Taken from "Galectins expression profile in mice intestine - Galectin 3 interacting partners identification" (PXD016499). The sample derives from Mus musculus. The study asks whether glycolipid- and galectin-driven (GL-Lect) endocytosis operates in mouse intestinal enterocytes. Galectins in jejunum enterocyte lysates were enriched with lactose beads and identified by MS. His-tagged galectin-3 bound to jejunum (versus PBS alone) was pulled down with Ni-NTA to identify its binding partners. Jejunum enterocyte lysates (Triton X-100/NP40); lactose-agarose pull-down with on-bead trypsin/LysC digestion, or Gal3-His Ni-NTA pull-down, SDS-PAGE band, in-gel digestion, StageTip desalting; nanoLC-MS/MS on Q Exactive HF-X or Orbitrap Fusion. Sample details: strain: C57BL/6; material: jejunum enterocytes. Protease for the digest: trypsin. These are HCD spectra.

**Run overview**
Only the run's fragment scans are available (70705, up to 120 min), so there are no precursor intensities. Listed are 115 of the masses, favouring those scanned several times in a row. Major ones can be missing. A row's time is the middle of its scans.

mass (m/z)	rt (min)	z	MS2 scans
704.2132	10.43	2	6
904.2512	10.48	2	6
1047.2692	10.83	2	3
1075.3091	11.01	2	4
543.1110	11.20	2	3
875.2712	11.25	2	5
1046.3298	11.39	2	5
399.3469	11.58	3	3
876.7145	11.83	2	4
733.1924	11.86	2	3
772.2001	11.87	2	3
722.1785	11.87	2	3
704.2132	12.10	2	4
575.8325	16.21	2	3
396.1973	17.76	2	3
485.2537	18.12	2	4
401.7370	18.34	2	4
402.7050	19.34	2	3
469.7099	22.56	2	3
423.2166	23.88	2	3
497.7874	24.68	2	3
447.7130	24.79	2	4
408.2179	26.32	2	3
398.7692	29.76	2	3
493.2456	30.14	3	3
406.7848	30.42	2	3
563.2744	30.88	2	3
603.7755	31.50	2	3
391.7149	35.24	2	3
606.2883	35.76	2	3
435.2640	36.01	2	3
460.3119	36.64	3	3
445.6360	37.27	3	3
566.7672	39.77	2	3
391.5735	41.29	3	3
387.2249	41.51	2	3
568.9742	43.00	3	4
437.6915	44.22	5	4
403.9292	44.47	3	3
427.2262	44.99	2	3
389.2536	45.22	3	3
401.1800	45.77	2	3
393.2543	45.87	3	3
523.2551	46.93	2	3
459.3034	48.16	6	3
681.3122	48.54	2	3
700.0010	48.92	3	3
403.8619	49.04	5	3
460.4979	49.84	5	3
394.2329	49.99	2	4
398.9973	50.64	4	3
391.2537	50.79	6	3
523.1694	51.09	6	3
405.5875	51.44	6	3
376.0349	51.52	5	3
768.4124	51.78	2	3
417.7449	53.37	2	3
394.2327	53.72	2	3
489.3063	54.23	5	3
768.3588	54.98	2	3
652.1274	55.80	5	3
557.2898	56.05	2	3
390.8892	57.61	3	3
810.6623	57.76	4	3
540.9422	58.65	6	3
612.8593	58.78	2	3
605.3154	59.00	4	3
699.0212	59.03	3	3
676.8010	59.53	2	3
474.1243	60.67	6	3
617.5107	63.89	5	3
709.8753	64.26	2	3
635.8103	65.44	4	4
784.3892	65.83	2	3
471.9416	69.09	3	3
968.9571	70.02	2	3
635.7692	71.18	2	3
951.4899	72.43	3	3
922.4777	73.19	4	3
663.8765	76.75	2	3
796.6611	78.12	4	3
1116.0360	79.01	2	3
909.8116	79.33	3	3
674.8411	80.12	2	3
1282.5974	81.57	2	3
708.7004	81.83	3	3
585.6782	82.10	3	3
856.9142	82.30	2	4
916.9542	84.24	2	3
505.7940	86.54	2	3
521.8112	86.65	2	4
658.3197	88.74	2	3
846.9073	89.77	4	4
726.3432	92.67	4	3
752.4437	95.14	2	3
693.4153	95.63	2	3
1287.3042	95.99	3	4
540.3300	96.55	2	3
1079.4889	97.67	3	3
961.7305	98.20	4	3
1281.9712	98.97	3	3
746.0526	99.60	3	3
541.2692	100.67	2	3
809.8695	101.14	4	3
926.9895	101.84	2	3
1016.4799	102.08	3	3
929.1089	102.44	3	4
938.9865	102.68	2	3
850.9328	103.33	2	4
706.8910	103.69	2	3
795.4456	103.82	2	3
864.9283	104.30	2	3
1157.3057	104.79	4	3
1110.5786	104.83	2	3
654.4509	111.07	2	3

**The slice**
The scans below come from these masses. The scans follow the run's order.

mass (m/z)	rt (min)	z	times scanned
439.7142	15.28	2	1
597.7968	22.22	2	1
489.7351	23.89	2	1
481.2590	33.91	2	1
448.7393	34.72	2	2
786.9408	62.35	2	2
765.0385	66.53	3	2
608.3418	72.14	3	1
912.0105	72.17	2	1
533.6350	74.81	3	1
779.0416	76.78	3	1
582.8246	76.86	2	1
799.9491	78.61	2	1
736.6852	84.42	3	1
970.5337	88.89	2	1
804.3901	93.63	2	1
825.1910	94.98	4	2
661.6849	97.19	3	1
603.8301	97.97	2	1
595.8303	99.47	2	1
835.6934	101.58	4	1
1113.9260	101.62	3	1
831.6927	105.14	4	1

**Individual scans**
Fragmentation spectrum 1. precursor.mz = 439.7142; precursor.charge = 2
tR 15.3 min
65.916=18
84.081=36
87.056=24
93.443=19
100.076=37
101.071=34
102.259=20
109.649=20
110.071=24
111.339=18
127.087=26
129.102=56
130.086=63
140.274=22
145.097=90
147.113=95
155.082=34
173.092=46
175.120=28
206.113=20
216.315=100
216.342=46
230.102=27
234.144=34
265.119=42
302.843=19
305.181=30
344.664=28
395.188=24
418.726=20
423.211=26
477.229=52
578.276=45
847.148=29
Rank 1: ATQTGDASK
Confidence: high
Other possibilities: nothing close
Ions assigned:
147.11,y(1) +K
234.14,y(2) +S
305.18,y(3) +A
477.23,y(5) +GD
578.28,y(6) +T
173.09,b(2) +AT
129.10,y(1)-H2O
130.09,y(1)-NH3
344.66,y(7)-H2O(2+)
395.19,y(8)-H2O(2+)
155.08,b(2)-H2O
145.10,a(2)
84.08,imm(K-NH3)
101.07,imm(Q)

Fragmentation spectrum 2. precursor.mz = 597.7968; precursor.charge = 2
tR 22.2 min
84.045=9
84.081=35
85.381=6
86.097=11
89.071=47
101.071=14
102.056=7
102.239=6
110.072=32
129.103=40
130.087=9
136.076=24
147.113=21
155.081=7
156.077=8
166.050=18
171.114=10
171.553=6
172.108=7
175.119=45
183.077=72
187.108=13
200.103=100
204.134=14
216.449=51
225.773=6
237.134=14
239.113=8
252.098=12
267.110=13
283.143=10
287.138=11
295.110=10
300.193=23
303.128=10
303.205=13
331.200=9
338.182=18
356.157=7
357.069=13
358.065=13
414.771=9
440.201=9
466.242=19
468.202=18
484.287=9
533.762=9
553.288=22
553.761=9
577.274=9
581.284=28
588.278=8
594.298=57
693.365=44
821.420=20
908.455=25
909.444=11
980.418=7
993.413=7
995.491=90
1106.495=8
Rank 1: AQSSQVQQYR
Confidence: high
Other possibilities: nothing close
Ions assigned:
175.12,y(1) +R
338.18,y(2) +Y
466.24,y(3) +Q
594.30,y(4) +Q
693.37,y(5) +V
821.42,y(6) +Q
908.46,y(7) +S
995.49,y(8) +S
200.10,b(2) +AQ
287.14,b(3) +S
577.27,y(4)-NH3
553.76,y(9)-NH3(2+)
183.08,b(2)-NH3
356.16,b(4)-H2O
172.11,a(2)
303.13,int. QSS
84.05,imm(Q-NH3)
101.07,imm(Q)
136.08,imm(Y)

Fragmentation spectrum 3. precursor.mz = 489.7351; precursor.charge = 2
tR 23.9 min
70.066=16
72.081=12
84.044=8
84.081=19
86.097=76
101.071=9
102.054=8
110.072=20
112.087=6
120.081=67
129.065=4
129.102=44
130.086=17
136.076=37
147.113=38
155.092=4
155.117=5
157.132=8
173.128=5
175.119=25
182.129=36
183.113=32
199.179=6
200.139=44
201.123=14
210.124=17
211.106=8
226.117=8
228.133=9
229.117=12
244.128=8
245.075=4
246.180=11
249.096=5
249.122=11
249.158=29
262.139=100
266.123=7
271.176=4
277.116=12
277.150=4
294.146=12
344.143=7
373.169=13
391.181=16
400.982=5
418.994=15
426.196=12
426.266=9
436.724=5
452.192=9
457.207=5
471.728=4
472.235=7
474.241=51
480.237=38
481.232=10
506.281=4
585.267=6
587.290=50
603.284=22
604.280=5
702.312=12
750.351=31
Rank 1: IYDPNNSR
Confidence: fairly high
Other possibilities: nothing close
Ions assigned:
175.12,y(1) +R
587.29,y(5)
294.15,y(5)(2+)
702.31,y(6) +D
277.15,b(2) +IY
603.28,b(5) +DPN
472.24,y(4)-H2O
585.27,b(5)-H2O
249.16,a(2)
481.23,precursor-NH3(2+)
70.07,imm(P)
86.10,imm(L/I)
112.09,imm(R-NH3)
136.08,imm(Y)

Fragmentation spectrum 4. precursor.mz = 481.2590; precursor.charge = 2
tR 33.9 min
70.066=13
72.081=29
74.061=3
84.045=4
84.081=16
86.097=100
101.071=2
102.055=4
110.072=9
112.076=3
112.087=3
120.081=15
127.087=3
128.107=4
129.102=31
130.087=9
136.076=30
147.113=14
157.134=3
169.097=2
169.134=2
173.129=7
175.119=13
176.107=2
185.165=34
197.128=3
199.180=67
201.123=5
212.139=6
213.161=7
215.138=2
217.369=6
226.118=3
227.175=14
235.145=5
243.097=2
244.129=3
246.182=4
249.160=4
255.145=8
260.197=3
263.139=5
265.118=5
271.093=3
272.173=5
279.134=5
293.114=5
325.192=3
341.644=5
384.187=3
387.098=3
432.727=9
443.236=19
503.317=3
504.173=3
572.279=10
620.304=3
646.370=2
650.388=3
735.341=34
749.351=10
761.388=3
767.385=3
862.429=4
Rank 1: LIYEGNPR
Confidence: fairly high
Other possibilities: nothing close
Ions assigned:
175.12,y(1) +R
272.17,y(2) +P
443.24,y(4) +GN
572.28,y(5) +E
735.34,y(6) +Y
227.18,b(2) +LI
255.15,y(2)-NH3
199.18,a(2)
265.12,int. YE-CO
293.11,int. YE
70.07,imm(P)
84.05,imm(E-H2O)
86.10,imm(L/I)
102.06,imm(E)
112.09,imm(R-NH3)
136.08,imm(Y)

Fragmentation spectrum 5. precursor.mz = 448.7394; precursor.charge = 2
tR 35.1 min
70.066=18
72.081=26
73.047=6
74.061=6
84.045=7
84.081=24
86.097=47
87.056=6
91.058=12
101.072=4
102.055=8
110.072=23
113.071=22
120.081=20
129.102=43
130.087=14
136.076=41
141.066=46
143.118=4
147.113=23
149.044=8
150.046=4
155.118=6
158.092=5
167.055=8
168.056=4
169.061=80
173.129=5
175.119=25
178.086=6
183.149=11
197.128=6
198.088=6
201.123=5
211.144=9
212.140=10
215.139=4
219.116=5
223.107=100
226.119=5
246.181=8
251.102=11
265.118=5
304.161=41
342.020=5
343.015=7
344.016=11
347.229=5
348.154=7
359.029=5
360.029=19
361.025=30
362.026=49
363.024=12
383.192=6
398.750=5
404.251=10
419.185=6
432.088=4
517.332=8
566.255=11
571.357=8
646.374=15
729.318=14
Rank 1: SYEIGTVK
Confidence: high
Other possibilities: nothing close
Ions assigned:
147.11,y(1) +K
246.18,y(2) +V
347.23,y(3) +T
404.25,y(4) +G
517.33,y(5) +I
646.37,y(6) +E
251.10,b(2) +SY
129.10,y(1)-H2O
130.09,y(1)-NH3
223.11,a(2)
72.08,imm(V)
74.06,imm(T)
84.05,imm(E-H2O)
84.08,imm(K-NH3)
86.10,imm(L/I)
102.06,imm(E)
136.08,imm(Y)

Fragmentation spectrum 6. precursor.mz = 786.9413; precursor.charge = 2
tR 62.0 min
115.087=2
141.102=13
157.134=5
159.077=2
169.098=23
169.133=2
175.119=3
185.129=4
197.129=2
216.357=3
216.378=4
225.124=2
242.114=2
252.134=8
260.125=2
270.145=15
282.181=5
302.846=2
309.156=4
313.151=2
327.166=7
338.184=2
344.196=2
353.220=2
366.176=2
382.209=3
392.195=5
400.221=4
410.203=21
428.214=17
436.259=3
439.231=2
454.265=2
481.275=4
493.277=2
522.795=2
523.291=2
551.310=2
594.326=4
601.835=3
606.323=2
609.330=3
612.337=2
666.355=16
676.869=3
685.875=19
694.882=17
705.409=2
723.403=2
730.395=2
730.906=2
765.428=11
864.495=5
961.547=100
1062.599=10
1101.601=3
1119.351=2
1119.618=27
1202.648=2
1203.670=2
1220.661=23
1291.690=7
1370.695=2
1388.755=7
Rank 1: LAPATGTPVVGGLTYR
Confidence: high
Other possibilities: nothing close
Ions assigned:
175.12,y(1) +R
338.18,y(2) +Y
439.23,y(3) +T
609.33,y(5) +GL
666.36,y(6) +G
765.43,y(7) +V
864.50,y(8) +V
961.55,y(9) +P
481.28,y(9)(2+)
1062.60,y(10) +T
1119.62,y(11) +G
1220.66,y(12) +T
1291.69,y(13) +A
1388.76,y(14) +P
694.88,y(14)(2+)
730.40,y(15)(2+) +A
185.13,b(2) +LA
282.18,b(3) +P
353.22,b(4) +A
454.27,b(5) +T
612.34,b(7) +GT
522.80,y(10)-H2O(2+)
523.29,y(10)-NH3(2+)
1101.60,y(11)-H2O
551.31,y(11)-H2O(2+)
1202.65,y(12)-H2O
601.84,y(12)-H2O(2+)
685.88,y(14)-H2O(2+)
436.26,b(5)-H2O
493.28,b(6)-H2O
594.33,b(7)-H2O
157.13,a(2)
141.10,int. AP-CO
159.08,int. TG
169.10,int. AP
169.13,int. PV-CO
197.13,int. PV
242.11,int. TGT-H2O
252.13,int. PAT-H2O
260.13,int. TGT
270.15,int. PAT
327.17,int. PATG
428.21,int. PATGT

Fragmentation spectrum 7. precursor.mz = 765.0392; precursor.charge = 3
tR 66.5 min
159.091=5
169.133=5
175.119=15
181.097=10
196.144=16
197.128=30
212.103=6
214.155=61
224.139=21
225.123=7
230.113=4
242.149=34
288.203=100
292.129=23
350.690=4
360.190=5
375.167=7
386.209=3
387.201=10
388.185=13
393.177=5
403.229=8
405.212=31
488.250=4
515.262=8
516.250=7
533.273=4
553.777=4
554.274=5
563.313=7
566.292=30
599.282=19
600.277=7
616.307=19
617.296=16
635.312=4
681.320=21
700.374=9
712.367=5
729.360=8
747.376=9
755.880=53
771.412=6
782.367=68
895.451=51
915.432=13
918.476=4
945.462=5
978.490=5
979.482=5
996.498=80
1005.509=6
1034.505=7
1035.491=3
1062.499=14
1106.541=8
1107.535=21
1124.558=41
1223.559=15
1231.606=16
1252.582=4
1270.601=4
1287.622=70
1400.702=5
Rank 1: LRDGETGWFPESFAHSITSR
Confidence: fairly high
Other possibilities: nothing close
Ions assigned:
175.12,y(1) +R
563.31,y(5)
700.37,y(6) +H
350.69,y(6)(2+)
771.41,y(7) +A
386.21,y(7)(2+)
918.48,y(8) +F
1005.51,y(9) +S
1231.61,y(11) +PE
616.31,y(11)(2+)
915.43,b(8)
1062.50,b(9) +F
1034.51,a(9)
159.09,imm(W)
Apparently also in the isolation window: QLYQTLTDYDIR (2+, m/z 764.89): b(2) 242.15, y(2) 288.20, y(3) 403.23, b(3) 405.21, b(4) 533.27, y(4) 566.29, y(5) 681.32, y(6) 782.37, y(7) 895.45, y(8) 996.50, y(9) 1124.56, y(10) 1287.62, y(11) 1400.70

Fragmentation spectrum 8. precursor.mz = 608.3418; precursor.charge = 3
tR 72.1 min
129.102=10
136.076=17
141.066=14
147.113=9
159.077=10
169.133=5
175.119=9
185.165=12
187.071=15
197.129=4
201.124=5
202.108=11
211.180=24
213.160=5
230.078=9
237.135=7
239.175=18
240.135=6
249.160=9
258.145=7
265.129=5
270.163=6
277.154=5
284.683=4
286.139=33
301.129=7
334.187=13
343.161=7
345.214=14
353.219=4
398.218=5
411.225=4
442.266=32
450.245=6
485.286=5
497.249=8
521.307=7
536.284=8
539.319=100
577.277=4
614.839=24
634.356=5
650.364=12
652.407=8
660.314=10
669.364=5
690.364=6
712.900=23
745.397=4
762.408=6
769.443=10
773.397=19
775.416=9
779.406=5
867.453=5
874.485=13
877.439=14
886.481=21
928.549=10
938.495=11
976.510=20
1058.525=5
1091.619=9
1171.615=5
Rank 1: ADVIPVHYYLIPPPTK
Confidence: high
Other possibilities: nothing close
Ions assigned:
147.11,y(1) +K
345.21,y(3) +PT
442.27,y(4) +P
539.32,y(5) +P
270.16,y(5)(2+)
652.41,y(6) +I
928.55,y(8) +YL
1091.62,y(9) +Y
614.84,y(10)(2+) +H
712.90,y(12)(2+) +PV
769.44,y(13)(2+) +I
187.07,b(2) +AD
286.14,b(3) +V
1058.53,b(9)
1171.62,b(10) +L
129.10,y(1)-H2O
521.31,y(5)-H2O
159.08,a(2)
258.15,a(3)
169.13,int. PV-CO
185.17,int. VI-CO
197.13,int. PV
213.16,int. VI
249.16,int. YL-CO
277.15,int. YL
301.13,int. HY
334.19,int. PVH
497.25,int. PVHY
577.28,int. HYYL
660.31,int. PVHYY
773.40,int. PVHYYL
136.08,imm(Y)
Apparently also in the isolation window: HVAEVLEYTKDEQLESLFQR (4+, m/z 609.31): y(1) 175.12, b(2) 237.14, y(3) 450.25, b(5) 536.28, y(5) 650.36, y(6) 779.41

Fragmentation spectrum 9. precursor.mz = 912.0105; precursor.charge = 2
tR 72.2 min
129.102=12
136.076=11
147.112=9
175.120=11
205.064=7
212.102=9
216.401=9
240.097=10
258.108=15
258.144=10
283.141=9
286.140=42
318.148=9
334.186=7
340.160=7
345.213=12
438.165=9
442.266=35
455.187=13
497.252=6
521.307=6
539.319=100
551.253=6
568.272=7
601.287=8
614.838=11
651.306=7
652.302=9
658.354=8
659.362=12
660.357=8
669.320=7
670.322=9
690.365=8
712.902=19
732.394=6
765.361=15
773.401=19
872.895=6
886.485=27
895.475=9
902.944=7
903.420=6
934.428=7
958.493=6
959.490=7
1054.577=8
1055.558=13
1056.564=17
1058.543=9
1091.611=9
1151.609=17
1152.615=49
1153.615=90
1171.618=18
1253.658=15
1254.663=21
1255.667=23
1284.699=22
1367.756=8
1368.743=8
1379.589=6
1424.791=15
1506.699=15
Same neutral mass as scan 8, at another charge and at about the same time. Recurring here: scan 8's b(10), y(1), y(3), y(4), y(5), y(9), y(10)(2+) and y(12)(2+).
Rank 1: ADVIPVHYYLIPPPTK
Confidence: high
Other possibilities: nothing close
Ions assigned:
147.11,y(1) +K
345.21,y(3) +PT
442.27,y(4) +P
539.32,y(5) +P
1091.61,y(9)
614.84,y(10)(2+) +H
1424.79,y(12) +PV
712.90,y(12)(2+)
286.14,b(3) +ADV
732.39,b(7)
895.48,b(8) +Y
1058.54,b(9) +Y
1171.62,b(10) +L
1284.70,b(11) +I
129.10,y(1)-H2O
521.31,y(5)-H2O
1153.62,b(10)-H2O
258.14,a(3)
334.19,int. PVH
497.25,int. PVHY
773.40,int. PVHYYL
136.08,imm(Y)

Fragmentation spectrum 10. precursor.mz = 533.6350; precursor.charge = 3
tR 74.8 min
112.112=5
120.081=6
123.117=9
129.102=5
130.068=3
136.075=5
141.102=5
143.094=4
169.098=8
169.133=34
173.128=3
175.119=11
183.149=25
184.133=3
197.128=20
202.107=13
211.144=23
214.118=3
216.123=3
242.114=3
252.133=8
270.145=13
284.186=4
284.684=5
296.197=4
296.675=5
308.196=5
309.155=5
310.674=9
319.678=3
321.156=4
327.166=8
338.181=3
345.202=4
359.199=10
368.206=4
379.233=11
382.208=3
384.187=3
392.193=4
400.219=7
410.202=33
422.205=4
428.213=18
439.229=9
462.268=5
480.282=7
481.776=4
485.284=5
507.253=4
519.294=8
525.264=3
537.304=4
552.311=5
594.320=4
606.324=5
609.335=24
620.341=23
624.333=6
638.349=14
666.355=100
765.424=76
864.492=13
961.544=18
Compared with scan 6, this peptide measures about 26.02 Da heavier. Recurring here: that scan's y(1), y(2), y(3), y(5), y(6), y(7), y(8) and y(9). Moved by the same mass: scan 6's b(2) to 211.14, b(3) to 308.20, b(4) to 379.23, b(5) to 480.28, b(7) to 638.35.
Rank 1: [Delta:H(2)C(2)]-LAPATGTPVVGGLTYR
Confidence: fairly high
Other possibilities: nothing close
Ions assigned:
175.12,y(1) +R
338.18,y(2) +Y
439.23,y(3) +T
552.31,y(4) +L
609.34,y(5) +G
666.36,y(6) +G
765.42,y(7) +V
864.49,y(8) +V
961.54,y(9) +P
211.14,b(2) +[Delta:H(2)C(2)]-LA
308.20,b(3) +P
379.23,b(4) +A
480.28,b(5) +T
537.30,b(6) +G
638.35,b(7) +T
321.16,y(2)-NH3
422.21,y(3)-NH3
462.27,b(5)-H2O
519.29,b(6)-H2O
620.34,b(7)-H2O
112.11,a(1)
183.15,a(2)
141.10,int. AP-CO
169.10,int. AP
169.13,int. PV-CO
197.13,int. PV
214.12,int. VGG
252.13,int. PAT-H2O
270.15,int. PAT
296.20,int. PVV
327.17,int. PATG
428.21,int. PATGT
525.26,int. PATGTP
136.08,imm(Y)

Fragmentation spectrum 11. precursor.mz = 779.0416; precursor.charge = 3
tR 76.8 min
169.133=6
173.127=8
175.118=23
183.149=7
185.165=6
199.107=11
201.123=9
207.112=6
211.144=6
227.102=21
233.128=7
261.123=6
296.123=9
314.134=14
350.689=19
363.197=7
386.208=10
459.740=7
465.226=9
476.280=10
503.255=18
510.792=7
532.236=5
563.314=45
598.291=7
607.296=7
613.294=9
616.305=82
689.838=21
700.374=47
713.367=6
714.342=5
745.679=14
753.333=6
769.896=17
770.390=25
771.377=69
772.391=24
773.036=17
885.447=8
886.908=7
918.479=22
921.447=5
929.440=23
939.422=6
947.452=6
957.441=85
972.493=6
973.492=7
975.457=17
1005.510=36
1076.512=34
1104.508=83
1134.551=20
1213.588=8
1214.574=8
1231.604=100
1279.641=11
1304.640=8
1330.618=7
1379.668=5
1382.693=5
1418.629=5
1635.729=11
Relative to scan 7, the neutral mass is about 42.01 Da heavier. Recurring here: scan 7's y(5), y(6), y(6)(2+), y(7)(2+), y(8), y(9), y(11) and y(11)(2+). Moved by the same mass: that scan's b(8) to 957.44, b(9) to 1104.51.
Rank 1: [Acetyl]-LRDGETGWFPESFAHSITSR
Confidence: medium
Other possibilities: nothing close
Ions assigned:
175.12,y(1) +R
363.20,y(3) +TS
476.28,y(4) +I
563.31,y(5) +S
700.37,y(6) +H
350.69,y(6)(2+)
386.21,y(7)(2+) +A
918.48,y(8) +F
459.74,y(8)(2+)
1005.51,y(9) +S
503.26,y(9)(2+)
1134.55,y(10) +E
1231.60,y(11) +P
616.31,y(11)(2+)
689.84,y(12)(2+) +F
613.29,b(5)
714.34,b(6) +T
957.44,b(8) +GW
1104.51,b(9) +F
1330.62,b(11) +PE
1635.73,b(14) +SFA
886.91,b(15)(2+) +H
1213.59,y(11)-H2O
1214.57,y(11)-NH3
607.30,y(11)-H2O(2+)
939.42,b(8)-H2O
929.44,a(8)
1076.51,a(9)
773.04,precursor-H2O(3+)
173.13,int. SI-CO
199.11,int. PE-CO
201.12,int. SI
227.10,int. PE
296.12,int. PES-H2O
314.13,int. PES
532.24,int. PESFA

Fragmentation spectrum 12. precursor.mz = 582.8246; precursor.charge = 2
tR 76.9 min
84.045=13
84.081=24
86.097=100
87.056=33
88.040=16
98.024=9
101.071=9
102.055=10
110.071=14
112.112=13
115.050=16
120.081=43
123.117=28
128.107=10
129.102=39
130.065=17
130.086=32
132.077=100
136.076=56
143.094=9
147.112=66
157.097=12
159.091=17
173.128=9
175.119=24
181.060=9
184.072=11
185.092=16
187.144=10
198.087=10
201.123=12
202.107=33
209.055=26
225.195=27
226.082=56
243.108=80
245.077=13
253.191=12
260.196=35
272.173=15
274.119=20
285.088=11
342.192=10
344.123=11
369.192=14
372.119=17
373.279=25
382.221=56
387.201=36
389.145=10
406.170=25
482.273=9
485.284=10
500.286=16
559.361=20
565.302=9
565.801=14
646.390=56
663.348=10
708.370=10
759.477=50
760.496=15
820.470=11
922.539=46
Rank 1: NQYLSWLIK
Confidence: high
Other possibilities: nothing close
Ions assigned:
147.11,y(1) +K
260.20,y(2) +I
373.28,y(3) +L
559.36,y(4) +W
646.39,y(5) +S
759.48,y(6) +L
922.54,y(7) +Y
243.11,b(2) +NQ
406.17,b(3) +Y
129.10,y(1)-H2O
130.09,y(1)-NH3
226.08,b(2)-NH3
389.15,b(3)-NH3
87.06,a(1)
173.13,int. LS-CO
201.12,int. LS
274.12,int. SW
369.19,int. LSW-H2O
387.20,int. LSW
500.29,int. LSWL
84.05,imm(Q-NH3)
84.08,imm(K-NH3)
86.10,imm(L/I)
101.07,imm(Q)
136.08,imm(Y)
159.09,imm(W)

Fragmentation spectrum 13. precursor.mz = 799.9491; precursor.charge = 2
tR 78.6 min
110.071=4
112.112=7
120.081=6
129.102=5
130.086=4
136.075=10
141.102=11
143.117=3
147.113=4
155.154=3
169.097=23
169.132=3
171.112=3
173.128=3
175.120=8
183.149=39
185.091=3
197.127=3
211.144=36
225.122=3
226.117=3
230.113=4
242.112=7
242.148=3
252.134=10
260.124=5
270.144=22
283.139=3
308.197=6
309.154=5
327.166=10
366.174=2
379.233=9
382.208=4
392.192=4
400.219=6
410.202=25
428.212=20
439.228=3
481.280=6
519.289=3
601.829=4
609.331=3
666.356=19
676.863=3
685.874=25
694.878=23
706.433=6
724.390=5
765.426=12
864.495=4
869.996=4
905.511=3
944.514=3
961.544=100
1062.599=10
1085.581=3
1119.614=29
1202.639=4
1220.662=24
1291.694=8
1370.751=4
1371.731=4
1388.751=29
Same neutral mass as scan 10, at another charge, but 4 min later. Recurring here: scan 10's b(4), y(1), y(3), y(5), y(6), y(7), y(8) and y(9).
Rank 1: [Delta:H(2)C(2)]-LAPATGTPVVGGLTYR
Confidence: fairly high
Other possibilities: nothing close
Ions assigned:
175.12,y(1) +R
439.23,y(3) +TY
609.33,y(5) +GL
666.36,y(6) +G
765.43,y(7) +V
864.50,y(8) +V
961.54,y(9) +P
481.28,y(9)(2+)
1062.60,y(10) +T
1119.61,y(11) +G
1220.66,y(12) +T
1291.69,y(13) +A
1388.75,y(14) +P
694.88,y(14)(2+)
211.14,b(2) +[Delta:H(2)C(2)]-LA
308.20,b(3) +P
379.23,b(4) +A
944.51,y(9)-NH3
1202.64,y(12)-H2O
601.83,y(12)-H2O(2+)
1370.75,y(14)-H2O
1371.73,y(14)-NH3
685.87,y(14)-H2O(2+)
519.29,b(6)-H2O
112.11,a(1)
183.15,a(2)
141.10,int. AP-CO
143.12,int. GL-CO
169.10,int. AP
169.13,int. PV-CO
171.11,int. GL
197.13,int. PV
230.11,int. ATG
242.11,int. TGT-H2O
252.13,int. PAT-H2O
260.12,int. TGT
270.14,int. PAT
327.17,int. PATG
428.21,int. PATGT
136.08,imm(Y)

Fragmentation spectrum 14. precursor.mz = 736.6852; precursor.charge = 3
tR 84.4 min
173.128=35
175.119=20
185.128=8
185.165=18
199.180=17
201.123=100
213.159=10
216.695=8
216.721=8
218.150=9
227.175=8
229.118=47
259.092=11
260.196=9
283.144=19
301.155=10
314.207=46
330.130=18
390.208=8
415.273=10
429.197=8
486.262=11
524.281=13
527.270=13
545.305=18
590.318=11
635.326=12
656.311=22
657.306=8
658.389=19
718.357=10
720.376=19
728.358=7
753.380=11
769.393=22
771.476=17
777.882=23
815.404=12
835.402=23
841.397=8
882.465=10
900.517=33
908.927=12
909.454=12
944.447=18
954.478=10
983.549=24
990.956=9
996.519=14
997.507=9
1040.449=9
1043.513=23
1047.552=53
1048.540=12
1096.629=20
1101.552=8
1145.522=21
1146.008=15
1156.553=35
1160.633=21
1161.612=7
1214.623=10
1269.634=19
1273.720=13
Rank 1: VEYFDN[Deamidated]GIIC[Carbamidomethyl]NLIEHSQR
Confidence: high
Other possibilities: nothing close
Ions assigned:
175.12,y(1) +R
390.21,y(3) +SQ
527.27,y(4) +H
656.31,y(5) +E
769.39,y(6) +I
996.52,y(8) +NL
1156.55,y(9) +C[Carbamidomethyl]
1269.63,y(10) +I
635.33,y(10)(2+)
720.38,y(12)(2+) +GI
777.88,y(13)(2+) +N[Deamidated]
835.40,y(14)(2+) +D
908.93,y(15)(2+) +F
229.12,b(2) +VE
201.12,a(2)

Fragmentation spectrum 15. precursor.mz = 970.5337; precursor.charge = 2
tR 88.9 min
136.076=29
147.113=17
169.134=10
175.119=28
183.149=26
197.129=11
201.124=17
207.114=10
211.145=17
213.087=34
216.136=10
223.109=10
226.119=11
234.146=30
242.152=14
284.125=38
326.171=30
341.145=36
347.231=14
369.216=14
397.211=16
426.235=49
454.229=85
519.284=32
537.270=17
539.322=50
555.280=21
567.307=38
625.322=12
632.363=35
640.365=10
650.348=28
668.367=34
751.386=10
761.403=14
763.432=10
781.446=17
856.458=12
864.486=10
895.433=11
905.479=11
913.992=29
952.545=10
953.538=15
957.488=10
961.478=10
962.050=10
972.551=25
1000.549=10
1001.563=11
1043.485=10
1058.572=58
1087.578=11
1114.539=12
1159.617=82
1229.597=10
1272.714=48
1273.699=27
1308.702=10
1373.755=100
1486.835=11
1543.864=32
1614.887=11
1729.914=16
Rank 1: IPDAGITLTSPIELGDISK
Confidence: high
Other possibilities: nothing close
Ions assigned:
147.11,y(1) +K
234.15,y(2) +S
347.23,y(3) +I
519.28,y(5) +GD
632.36,y(6) +L
761.40,y(7) +E
1058.57,y(10) +SPI
1159.62,y(11) +T
1272.71,y(12) +L
1373.76,y(13) +T
1486.84,y(14) +I
1543.86,y(15) +G
1614.89,y(16) +A
1729.91,y(17) +D
913.99,y(18)(2+) +P
211.15,b(2) +IP
326.17,b(3) +D
397.21,b(4) +A
454.23,b(5) +G
567.31,b(6) +I
668.37,b(7) +T
781.45,b(8) +L
1308.70,b(13)
216.14,y(2)-H2O
953.54,y(9)-H2O
856.46,y(17)-H2O(2+)
905.48,y(18)-NH3(2+)
650.35,b(7)-H2O
763.43,b(8)-H2O
864.49,b(9)-H2O
183.15,a(2)
369.22,a(4)
426.24,a(5)
539.32,a(6)
640.37,a(7)
201.12,int. IS
213.09,int. PD
242.15,int. AGI
284.13,int. PDA
341.15,int. PDAG
555.28,int. PDAGIT
625.32,int. PIELGD

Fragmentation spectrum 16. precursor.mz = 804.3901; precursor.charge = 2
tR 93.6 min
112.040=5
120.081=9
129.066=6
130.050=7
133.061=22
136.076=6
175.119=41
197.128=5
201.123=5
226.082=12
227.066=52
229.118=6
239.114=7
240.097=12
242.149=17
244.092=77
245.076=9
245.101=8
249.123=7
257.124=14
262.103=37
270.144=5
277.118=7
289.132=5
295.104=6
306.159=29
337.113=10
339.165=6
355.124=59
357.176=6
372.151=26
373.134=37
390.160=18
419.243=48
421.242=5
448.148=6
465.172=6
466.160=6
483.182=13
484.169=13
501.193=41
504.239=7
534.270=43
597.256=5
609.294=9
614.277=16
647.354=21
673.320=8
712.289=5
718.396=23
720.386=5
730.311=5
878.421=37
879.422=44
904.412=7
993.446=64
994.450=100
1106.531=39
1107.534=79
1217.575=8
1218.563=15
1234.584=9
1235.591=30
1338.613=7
Rank 1: not identified

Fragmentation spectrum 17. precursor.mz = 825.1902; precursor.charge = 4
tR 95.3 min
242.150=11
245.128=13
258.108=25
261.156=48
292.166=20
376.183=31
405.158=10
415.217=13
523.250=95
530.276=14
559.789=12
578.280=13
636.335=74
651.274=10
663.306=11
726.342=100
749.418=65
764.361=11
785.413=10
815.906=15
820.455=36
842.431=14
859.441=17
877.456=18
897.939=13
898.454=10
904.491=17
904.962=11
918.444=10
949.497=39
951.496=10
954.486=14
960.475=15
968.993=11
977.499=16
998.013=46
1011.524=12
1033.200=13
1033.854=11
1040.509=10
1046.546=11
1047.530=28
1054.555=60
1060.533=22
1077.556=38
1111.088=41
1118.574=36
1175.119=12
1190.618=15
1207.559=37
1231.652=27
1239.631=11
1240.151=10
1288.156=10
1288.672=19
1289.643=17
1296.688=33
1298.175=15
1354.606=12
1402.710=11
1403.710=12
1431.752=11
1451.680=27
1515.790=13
Rank 1: SIVDYKPSLDLLEQQHQLIQEALIFDNK
Confidence: high
Other possibilities: nothing close
Ions assigned:
261.16,y(2) +NK
376.18,y(3) +D
523.25,y(4) +F
636.34,y(5) +I
749.42,y(6) +L
820.46,y(7) +A
949.50,y(8) +E
1077.56,y(9) +Q
977.50,y(16)(2+)
1296.69,y(22)(2+)
1033.20,y(26)(3+)
415.22,b(4)
578.28,b(5) +Y
1118.57,b(10)
559.79,b(10)(2+)
1231.65,b(11) +L
998.01,b(17)(2+)
1054.56,b(18)(2+) +L
1111.09,b(19)(2+) +I
1175.12,b(20)(2+) +Q
1239.63,b(21)(2+) +E
1060.53,y(9)-NH3
530.28,y(9)-H2O(2+)
968.99,y(16)-NH3(2+)
1288.16,y(22)-NH3(2+)
785.41,b(7)-H2O
242.15,int. QL
258.11,int. EQ
292.17,int. YK

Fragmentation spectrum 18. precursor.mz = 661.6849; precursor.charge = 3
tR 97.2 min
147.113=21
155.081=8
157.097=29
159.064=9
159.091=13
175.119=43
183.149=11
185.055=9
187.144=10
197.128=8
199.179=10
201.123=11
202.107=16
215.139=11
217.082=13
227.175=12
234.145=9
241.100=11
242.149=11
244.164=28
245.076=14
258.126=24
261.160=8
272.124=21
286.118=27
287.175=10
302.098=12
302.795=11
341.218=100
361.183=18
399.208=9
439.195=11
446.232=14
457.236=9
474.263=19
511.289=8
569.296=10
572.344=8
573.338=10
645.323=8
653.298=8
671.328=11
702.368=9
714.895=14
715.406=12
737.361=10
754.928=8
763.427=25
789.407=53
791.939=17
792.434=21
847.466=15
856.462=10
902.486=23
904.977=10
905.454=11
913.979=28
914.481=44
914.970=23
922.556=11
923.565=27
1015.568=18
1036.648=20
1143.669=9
Rank 1: GVDEGPN[Deamidated]GLKLISEVIGER
Confidence: fairly high
Other possibilities: nothing close
Ions assigned:
175.12,y(1) +R
361.18,y(3) +GE
474.26,y(4) +I
573.34,y(5) +V
287.18,y(5)(2+)
702.37,y(6) +E
789.41,y(7) +S
902.49,y(8) +I
1015.57,y(9) +L
1143.67,y(10) +K
572.34,y(10)(2+)
714.90,y(13)(2+) +N[Deamidated]GL
763.43,y(14)(2+) +P
791.94,y(15)(2+) +G
856.46,y(16)(2+) +E
913.98,y(17)(2+) +D
157.10,b(2) +GV
272.12,b(3) +D
904.98,b(18)(2+)
457.24,y(4)-NH3
754.93,y(14)-NH3(2+)
847.47,y(16)-H2O(2+)
905.45,y(17)-NH3(2+)
302.10,int. DEG
511.29,int. PN[Deamidated]GLK
792.43,y(15)(2+)+i
914.48,y(17)(2+)+i

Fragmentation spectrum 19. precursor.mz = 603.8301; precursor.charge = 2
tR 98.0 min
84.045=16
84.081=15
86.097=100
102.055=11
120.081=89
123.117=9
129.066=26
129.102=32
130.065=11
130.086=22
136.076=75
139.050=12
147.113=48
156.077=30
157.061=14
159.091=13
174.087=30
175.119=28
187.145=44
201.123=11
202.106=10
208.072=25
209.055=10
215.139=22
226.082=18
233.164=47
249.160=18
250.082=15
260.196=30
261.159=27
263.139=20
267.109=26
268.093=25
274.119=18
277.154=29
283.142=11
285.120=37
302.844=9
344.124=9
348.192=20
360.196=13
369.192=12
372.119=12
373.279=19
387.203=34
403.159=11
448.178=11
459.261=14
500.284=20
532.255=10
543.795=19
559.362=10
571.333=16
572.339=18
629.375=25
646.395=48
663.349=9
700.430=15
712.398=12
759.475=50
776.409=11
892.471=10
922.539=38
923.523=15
Compared with scan 12, the neutral mass is about 42.01 Da heavier. Shared peaks include scan 12's y(1), y(2), y(3), y(4), y(5), y(6) and y(7). Shifted by that mass: scan 12's b(2) to 285.12, b(3) to 448.18.
Rank 1: [Acetyl]-NQYLSWLIK
Confidence: fairly high
Other possibilities: nothing close
Ions assigned:
147.11,y(1) +K
260.20,y(2) +I
373.28,y(3) +L
559.36,y(4) +W
646.40,y(5) +S
759.48,y(6) +L
922.54,y(7) +Y
157.06,b(1) +[Acetyl]-N
285.12,b(2) +Q
448.18,b(3) +Y
129.10,y(1)-H2O
130.09,y(1)-NH3
267.11,b(2)-H2O
268.09,b(2)-NH3
129.07,a(1)
201.12,int. LS
249.16,int. YL-CO
274.12,int. SW
277.15,int. YL
369.19,int. LSW-H2O
387.20,int. LSW
500.28,int. LSWL
84.05,imm(Q-NH3)
84.08,imm(K-NH3)
86.10,imm(L/I)
136.08,imm(Y)
159.09,imm(W)

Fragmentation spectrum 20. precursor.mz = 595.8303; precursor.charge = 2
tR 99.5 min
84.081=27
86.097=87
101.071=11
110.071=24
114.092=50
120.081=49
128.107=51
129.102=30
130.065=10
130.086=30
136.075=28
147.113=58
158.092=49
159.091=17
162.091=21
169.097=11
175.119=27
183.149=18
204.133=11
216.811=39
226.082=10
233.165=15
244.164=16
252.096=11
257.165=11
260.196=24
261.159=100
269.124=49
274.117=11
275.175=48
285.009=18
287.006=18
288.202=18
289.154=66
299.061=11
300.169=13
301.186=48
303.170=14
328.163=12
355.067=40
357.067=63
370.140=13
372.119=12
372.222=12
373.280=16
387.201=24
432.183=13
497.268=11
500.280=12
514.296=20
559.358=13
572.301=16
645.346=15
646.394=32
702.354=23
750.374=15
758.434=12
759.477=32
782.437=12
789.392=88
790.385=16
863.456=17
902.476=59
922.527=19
Relative to scan 12, this peptide measures about 26.01 Da heavier. The peaks in common include scan 12's y(1), y(2), y(3), y(4), y(5), y(6) and y(7). Moved by the same mass: scan 12's b(2) to 269.12, b(3) to 432.18.
Rank 1: [Delta:H(2)C(2)]-NQYLSWLIK
Confidence: fairly high
Other possibilities: nothing close
Ions assigned:
147.11,y(1) +K
260.20,y(2) +I
373.28,y(3) +L
559.36,y(4) +W
646.39,y(5) +S
759.48,y(6) +L
922.53,y(7) +Y
269.12,b(2) +[Delta:H(2)C(2)]-NQ
432.18,b(3) +Y
129.10,y(1)-H2O
130.09,y(1)-NH3
252.10,b(2)-NH3
387.20,int. LSW
84.08,imm(K-NH3)
86.10,imm(L/I)
101.07,imm(Q)
136.08,imm(Y)
159.09,imm(W)

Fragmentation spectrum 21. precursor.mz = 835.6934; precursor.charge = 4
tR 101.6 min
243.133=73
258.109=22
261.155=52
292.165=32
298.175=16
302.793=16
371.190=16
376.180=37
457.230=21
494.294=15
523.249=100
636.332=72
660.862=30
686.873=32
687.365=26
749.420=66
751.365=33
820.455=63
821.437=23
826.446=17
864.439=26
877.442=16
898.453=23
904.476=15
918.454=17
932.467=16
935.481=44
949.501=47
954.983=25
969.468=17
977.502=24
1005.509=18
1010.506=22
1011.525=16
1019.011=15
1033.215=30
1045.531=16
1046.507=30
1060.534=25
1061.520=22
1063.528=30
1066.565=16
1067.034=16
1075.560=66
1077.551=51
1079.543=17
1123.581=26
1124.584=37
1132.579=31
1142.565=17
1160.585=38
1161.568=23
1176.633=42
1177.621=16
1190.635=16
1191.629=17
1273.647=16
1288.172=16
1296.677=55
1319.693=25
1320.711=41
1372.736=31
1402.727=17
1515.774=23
Against scan 17, this peptide measures about 42.01 Da heavier. The peaks in common include that scan's y(5), y(6), y(7), y(8), y(9), y(16)(2+), y(22)(2+) and y(26)(3+). Shifted by that mass, divided by the ion's charge: scan 17's b(4) to 457.23, b(10) to 1160.59, b(11) to 1273.65, b(17)(2+) to 1019.01, b(18)(2+) to 1075.56.
Rank 1: [Acetyl]-SIVDYKPSLDLLEQQHQLIQEALIFDNK
Confidence: medium
Other possibilities: nothing close
Ions assigned:
261.16,y(2) +NK
376.18,y(3) +D
523.25,y(4) +F
636.33,y(5) +I
749.42,y(6) +L
820.46,y(7) +A
949.50,y(8) +E
1077.55,y(9) +Q
1190.64,y(10) +I
977.50,y(16)(2+)
1296.68,y(22)(2+)
1033.22,y(26)(3+)
243.13,b(2) +[Acetyl]-SI
457.23,b(4) +VD
932.47,b(8)
1160.59,b(10) +LD
1273.65,b(11) +L
1515.77,b(13) +LE
954.98,b(16)(2+) +QQH
1019.01,b(17)(2+) +Q
1075.56,b(18)(2+) +L
864.44,b(22)(3+)
1060.53,y(9)-NH3
904.48,y(15)-NH3(2+)
1288.17,y(22)-NH3(2+)
1142.57,b(10)-H2O
877.44,b(15)-H2O(2+)
1010.51,b(17)-NH3(2+)
1066.57,b(18)-H2O(2+)
1067.03,b(18)-NH3(2+)
1123.58,b(19)-NH3(2+)
1132.58,a(10)
258.11,int. EQ
292.17,int. YK
298.18,int. PSL
371.19,int. LEQ
1191.63,y(10)+i

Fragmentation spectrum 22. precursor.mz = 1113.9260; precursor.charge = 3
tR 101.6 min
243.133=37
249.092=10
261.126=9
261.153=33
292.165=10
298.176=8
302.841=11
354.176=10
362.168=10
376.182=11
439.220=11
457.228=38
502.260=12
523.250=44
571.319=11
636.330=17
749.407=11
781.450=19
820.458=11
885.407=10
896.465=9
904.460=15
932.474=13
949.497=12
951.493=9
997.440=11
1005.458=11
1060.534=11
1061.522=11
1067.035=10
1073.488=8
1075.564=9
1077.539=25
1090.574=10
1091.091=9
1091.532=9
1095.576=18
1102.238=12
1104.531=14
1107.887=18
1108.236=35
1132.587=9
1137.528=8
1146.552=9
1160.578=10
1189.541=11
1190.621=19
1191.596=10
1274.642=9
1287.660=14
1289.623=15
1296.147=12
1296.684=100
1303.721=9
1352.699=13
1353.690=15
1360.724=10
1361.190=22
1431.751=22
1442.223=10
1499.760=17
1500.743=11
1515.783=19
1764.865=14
Against scan 17, the neutral mass is about 42.02 Da heavier. Recurring here: scan 17's y(3), y(4), y(5), y(6), y(7), y(8), y(9) and y(22)(2+). Moved by the same mass, divided by the ion's charge: scan 17's b(10) to 1160.58, b(18)(2+) to 1075.56.
Rank 1: [Acetyl]-SIVDYKPSLDLLEQQHQLIQEALIFDNK
Confidence: medium
Other possibilities: nothing close
Ions assigned:
261.15,y(2) +NK
376.18,y(3) +D
523.25,y(4) +F
636.33,y(5) +I
749.41,y(6) +L
820.46,y(7) +A
949.50,y(8) +E
1077.54,y(9) +Q
1190.62,y(10) +I
1303.72,y(11) +L
1431.75,y(12) +Q
1090.57,y(18)(2+)
1296.68,y(22)(2+)
1360.72,y(23)(2+) +K
1499.76,y(25)(2+) +DY
243.13,b(2) +[Acetyl]-SI
457.23,b(4) +VD
932.47,b(8)
1160.58,b(10) +LD
1515.78,b(13) +LLE
1075.56,b(18)(2+)
1296.15,b(22)(2+)
1352.70,b(23)(2+) +L
1060.53,y(9)-NH3
904.46,y(15)-NH3(2+)
439.22,b(4)-H2O
1067.04,b(18)-NH3(2+)
1287.66,b(22)-NH3(2+)
1132.59,a(10)
1108.24,precursor-NH3(3+)
292.17,int. YK
298.18,int. PSL

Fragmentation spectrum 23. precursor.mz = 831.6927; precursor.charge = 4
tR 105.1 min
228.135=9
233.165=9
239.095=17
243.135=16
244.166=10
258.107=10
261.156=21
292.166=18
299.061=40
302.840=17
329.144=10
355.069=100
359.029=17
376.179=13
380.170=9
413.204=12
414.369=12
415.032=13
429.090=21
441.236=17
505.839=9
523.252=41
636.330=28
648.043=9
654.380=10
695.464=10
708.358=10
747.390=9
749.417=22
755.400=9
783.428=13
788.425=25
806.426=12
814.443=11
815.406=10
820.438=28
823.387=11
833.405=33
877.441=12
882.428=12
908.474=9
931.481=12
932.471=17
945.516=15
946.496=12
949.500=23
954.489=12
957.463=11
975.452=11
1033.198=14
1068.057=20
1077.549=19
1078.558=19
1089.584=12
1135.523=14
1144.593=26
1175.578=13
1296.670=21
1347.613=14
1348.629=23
Rank 1: [Delta:H(2)C(2)]-SIVDYKPSLDLLEQQHQLIQEALIFDNK
Confidence: very low
Other possibilities: nothing close
Ions assigned:
261.16,y(2) +NK
376.18,y(3) +D
523.25,y(4) +F
636.33,y(5) +I
749.42,y(6) +L
949.50,y(8) +EA
1077.55,y(9) +Q
1296.67,y(22)(2+)
1033.20,y(26)(3+)
441.24,b(4)
1144.59,b(10)
814.44,b(14)(2+)
931.48,y(8)-H2O
932.47,y(8)-NH3
329.14,int. QEA
413.20,int. PSLD
1078.56,y(9)+i

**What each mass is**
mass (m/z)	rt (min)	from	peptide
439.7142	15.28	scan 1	ATQTGDASK
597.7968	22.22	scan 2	AQSSQVQQYR
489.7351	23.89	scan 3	IYDPNNSR
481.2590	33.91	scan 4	LIYEGNPR
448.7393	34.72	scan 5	SYEIGTVK
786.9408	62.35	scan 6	LAPATGTPVVGGLTYR
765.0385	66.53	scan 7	LRDGETGWFPESFAHSITSR
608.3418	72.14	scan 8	ADVIPVHYYLIPPPTK
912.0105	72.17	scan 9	ADVIPVHYYLIPPPTK
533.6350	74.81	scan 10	[Delta:H(2)C(2)]-LAPATGTPVVGGLTYR
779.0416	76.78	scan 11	[Acetyl]-LRDGETGWFPESFAHSITSR (uncertain)
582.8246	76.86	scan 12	NQYLSWLIK
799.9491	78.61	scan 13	[Delta:H(2)C(2)]-LAPATGTPVVGGLTYR
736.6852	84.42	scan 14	VEYFDN[Deamidated]GIIC[Carbamidomethyl]NLIEHSQR
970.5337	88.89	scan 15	IPDAGITLTSPIELGDISK
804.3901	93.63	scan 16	no label
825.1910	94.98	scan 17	SIVDYKPSLDLLEQQHQLIQEALIFDNK
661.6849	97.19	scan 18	GVDEGPN[Deamidated]GLKLISEVIGER
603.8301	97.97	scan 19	[Acetyl]-NQYLSWLIK
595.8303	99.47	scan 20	[Delta:H(2)C(2)]-NQYLSWLIK
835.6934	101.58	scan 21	[Acetyl]-SIVDYKPSLDLLEQQHQLIQEALIFDNK (uncertain)
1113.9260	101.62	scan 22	[Acetyl]-SIVDYKPSLDLLEQQHQLIQEALIFDNK (uncertain)
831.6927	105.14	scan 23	[Delta:H(2)C(2)]-SIVDYKPSLDLLEQQHQLIQEALIFDNK (only a guess)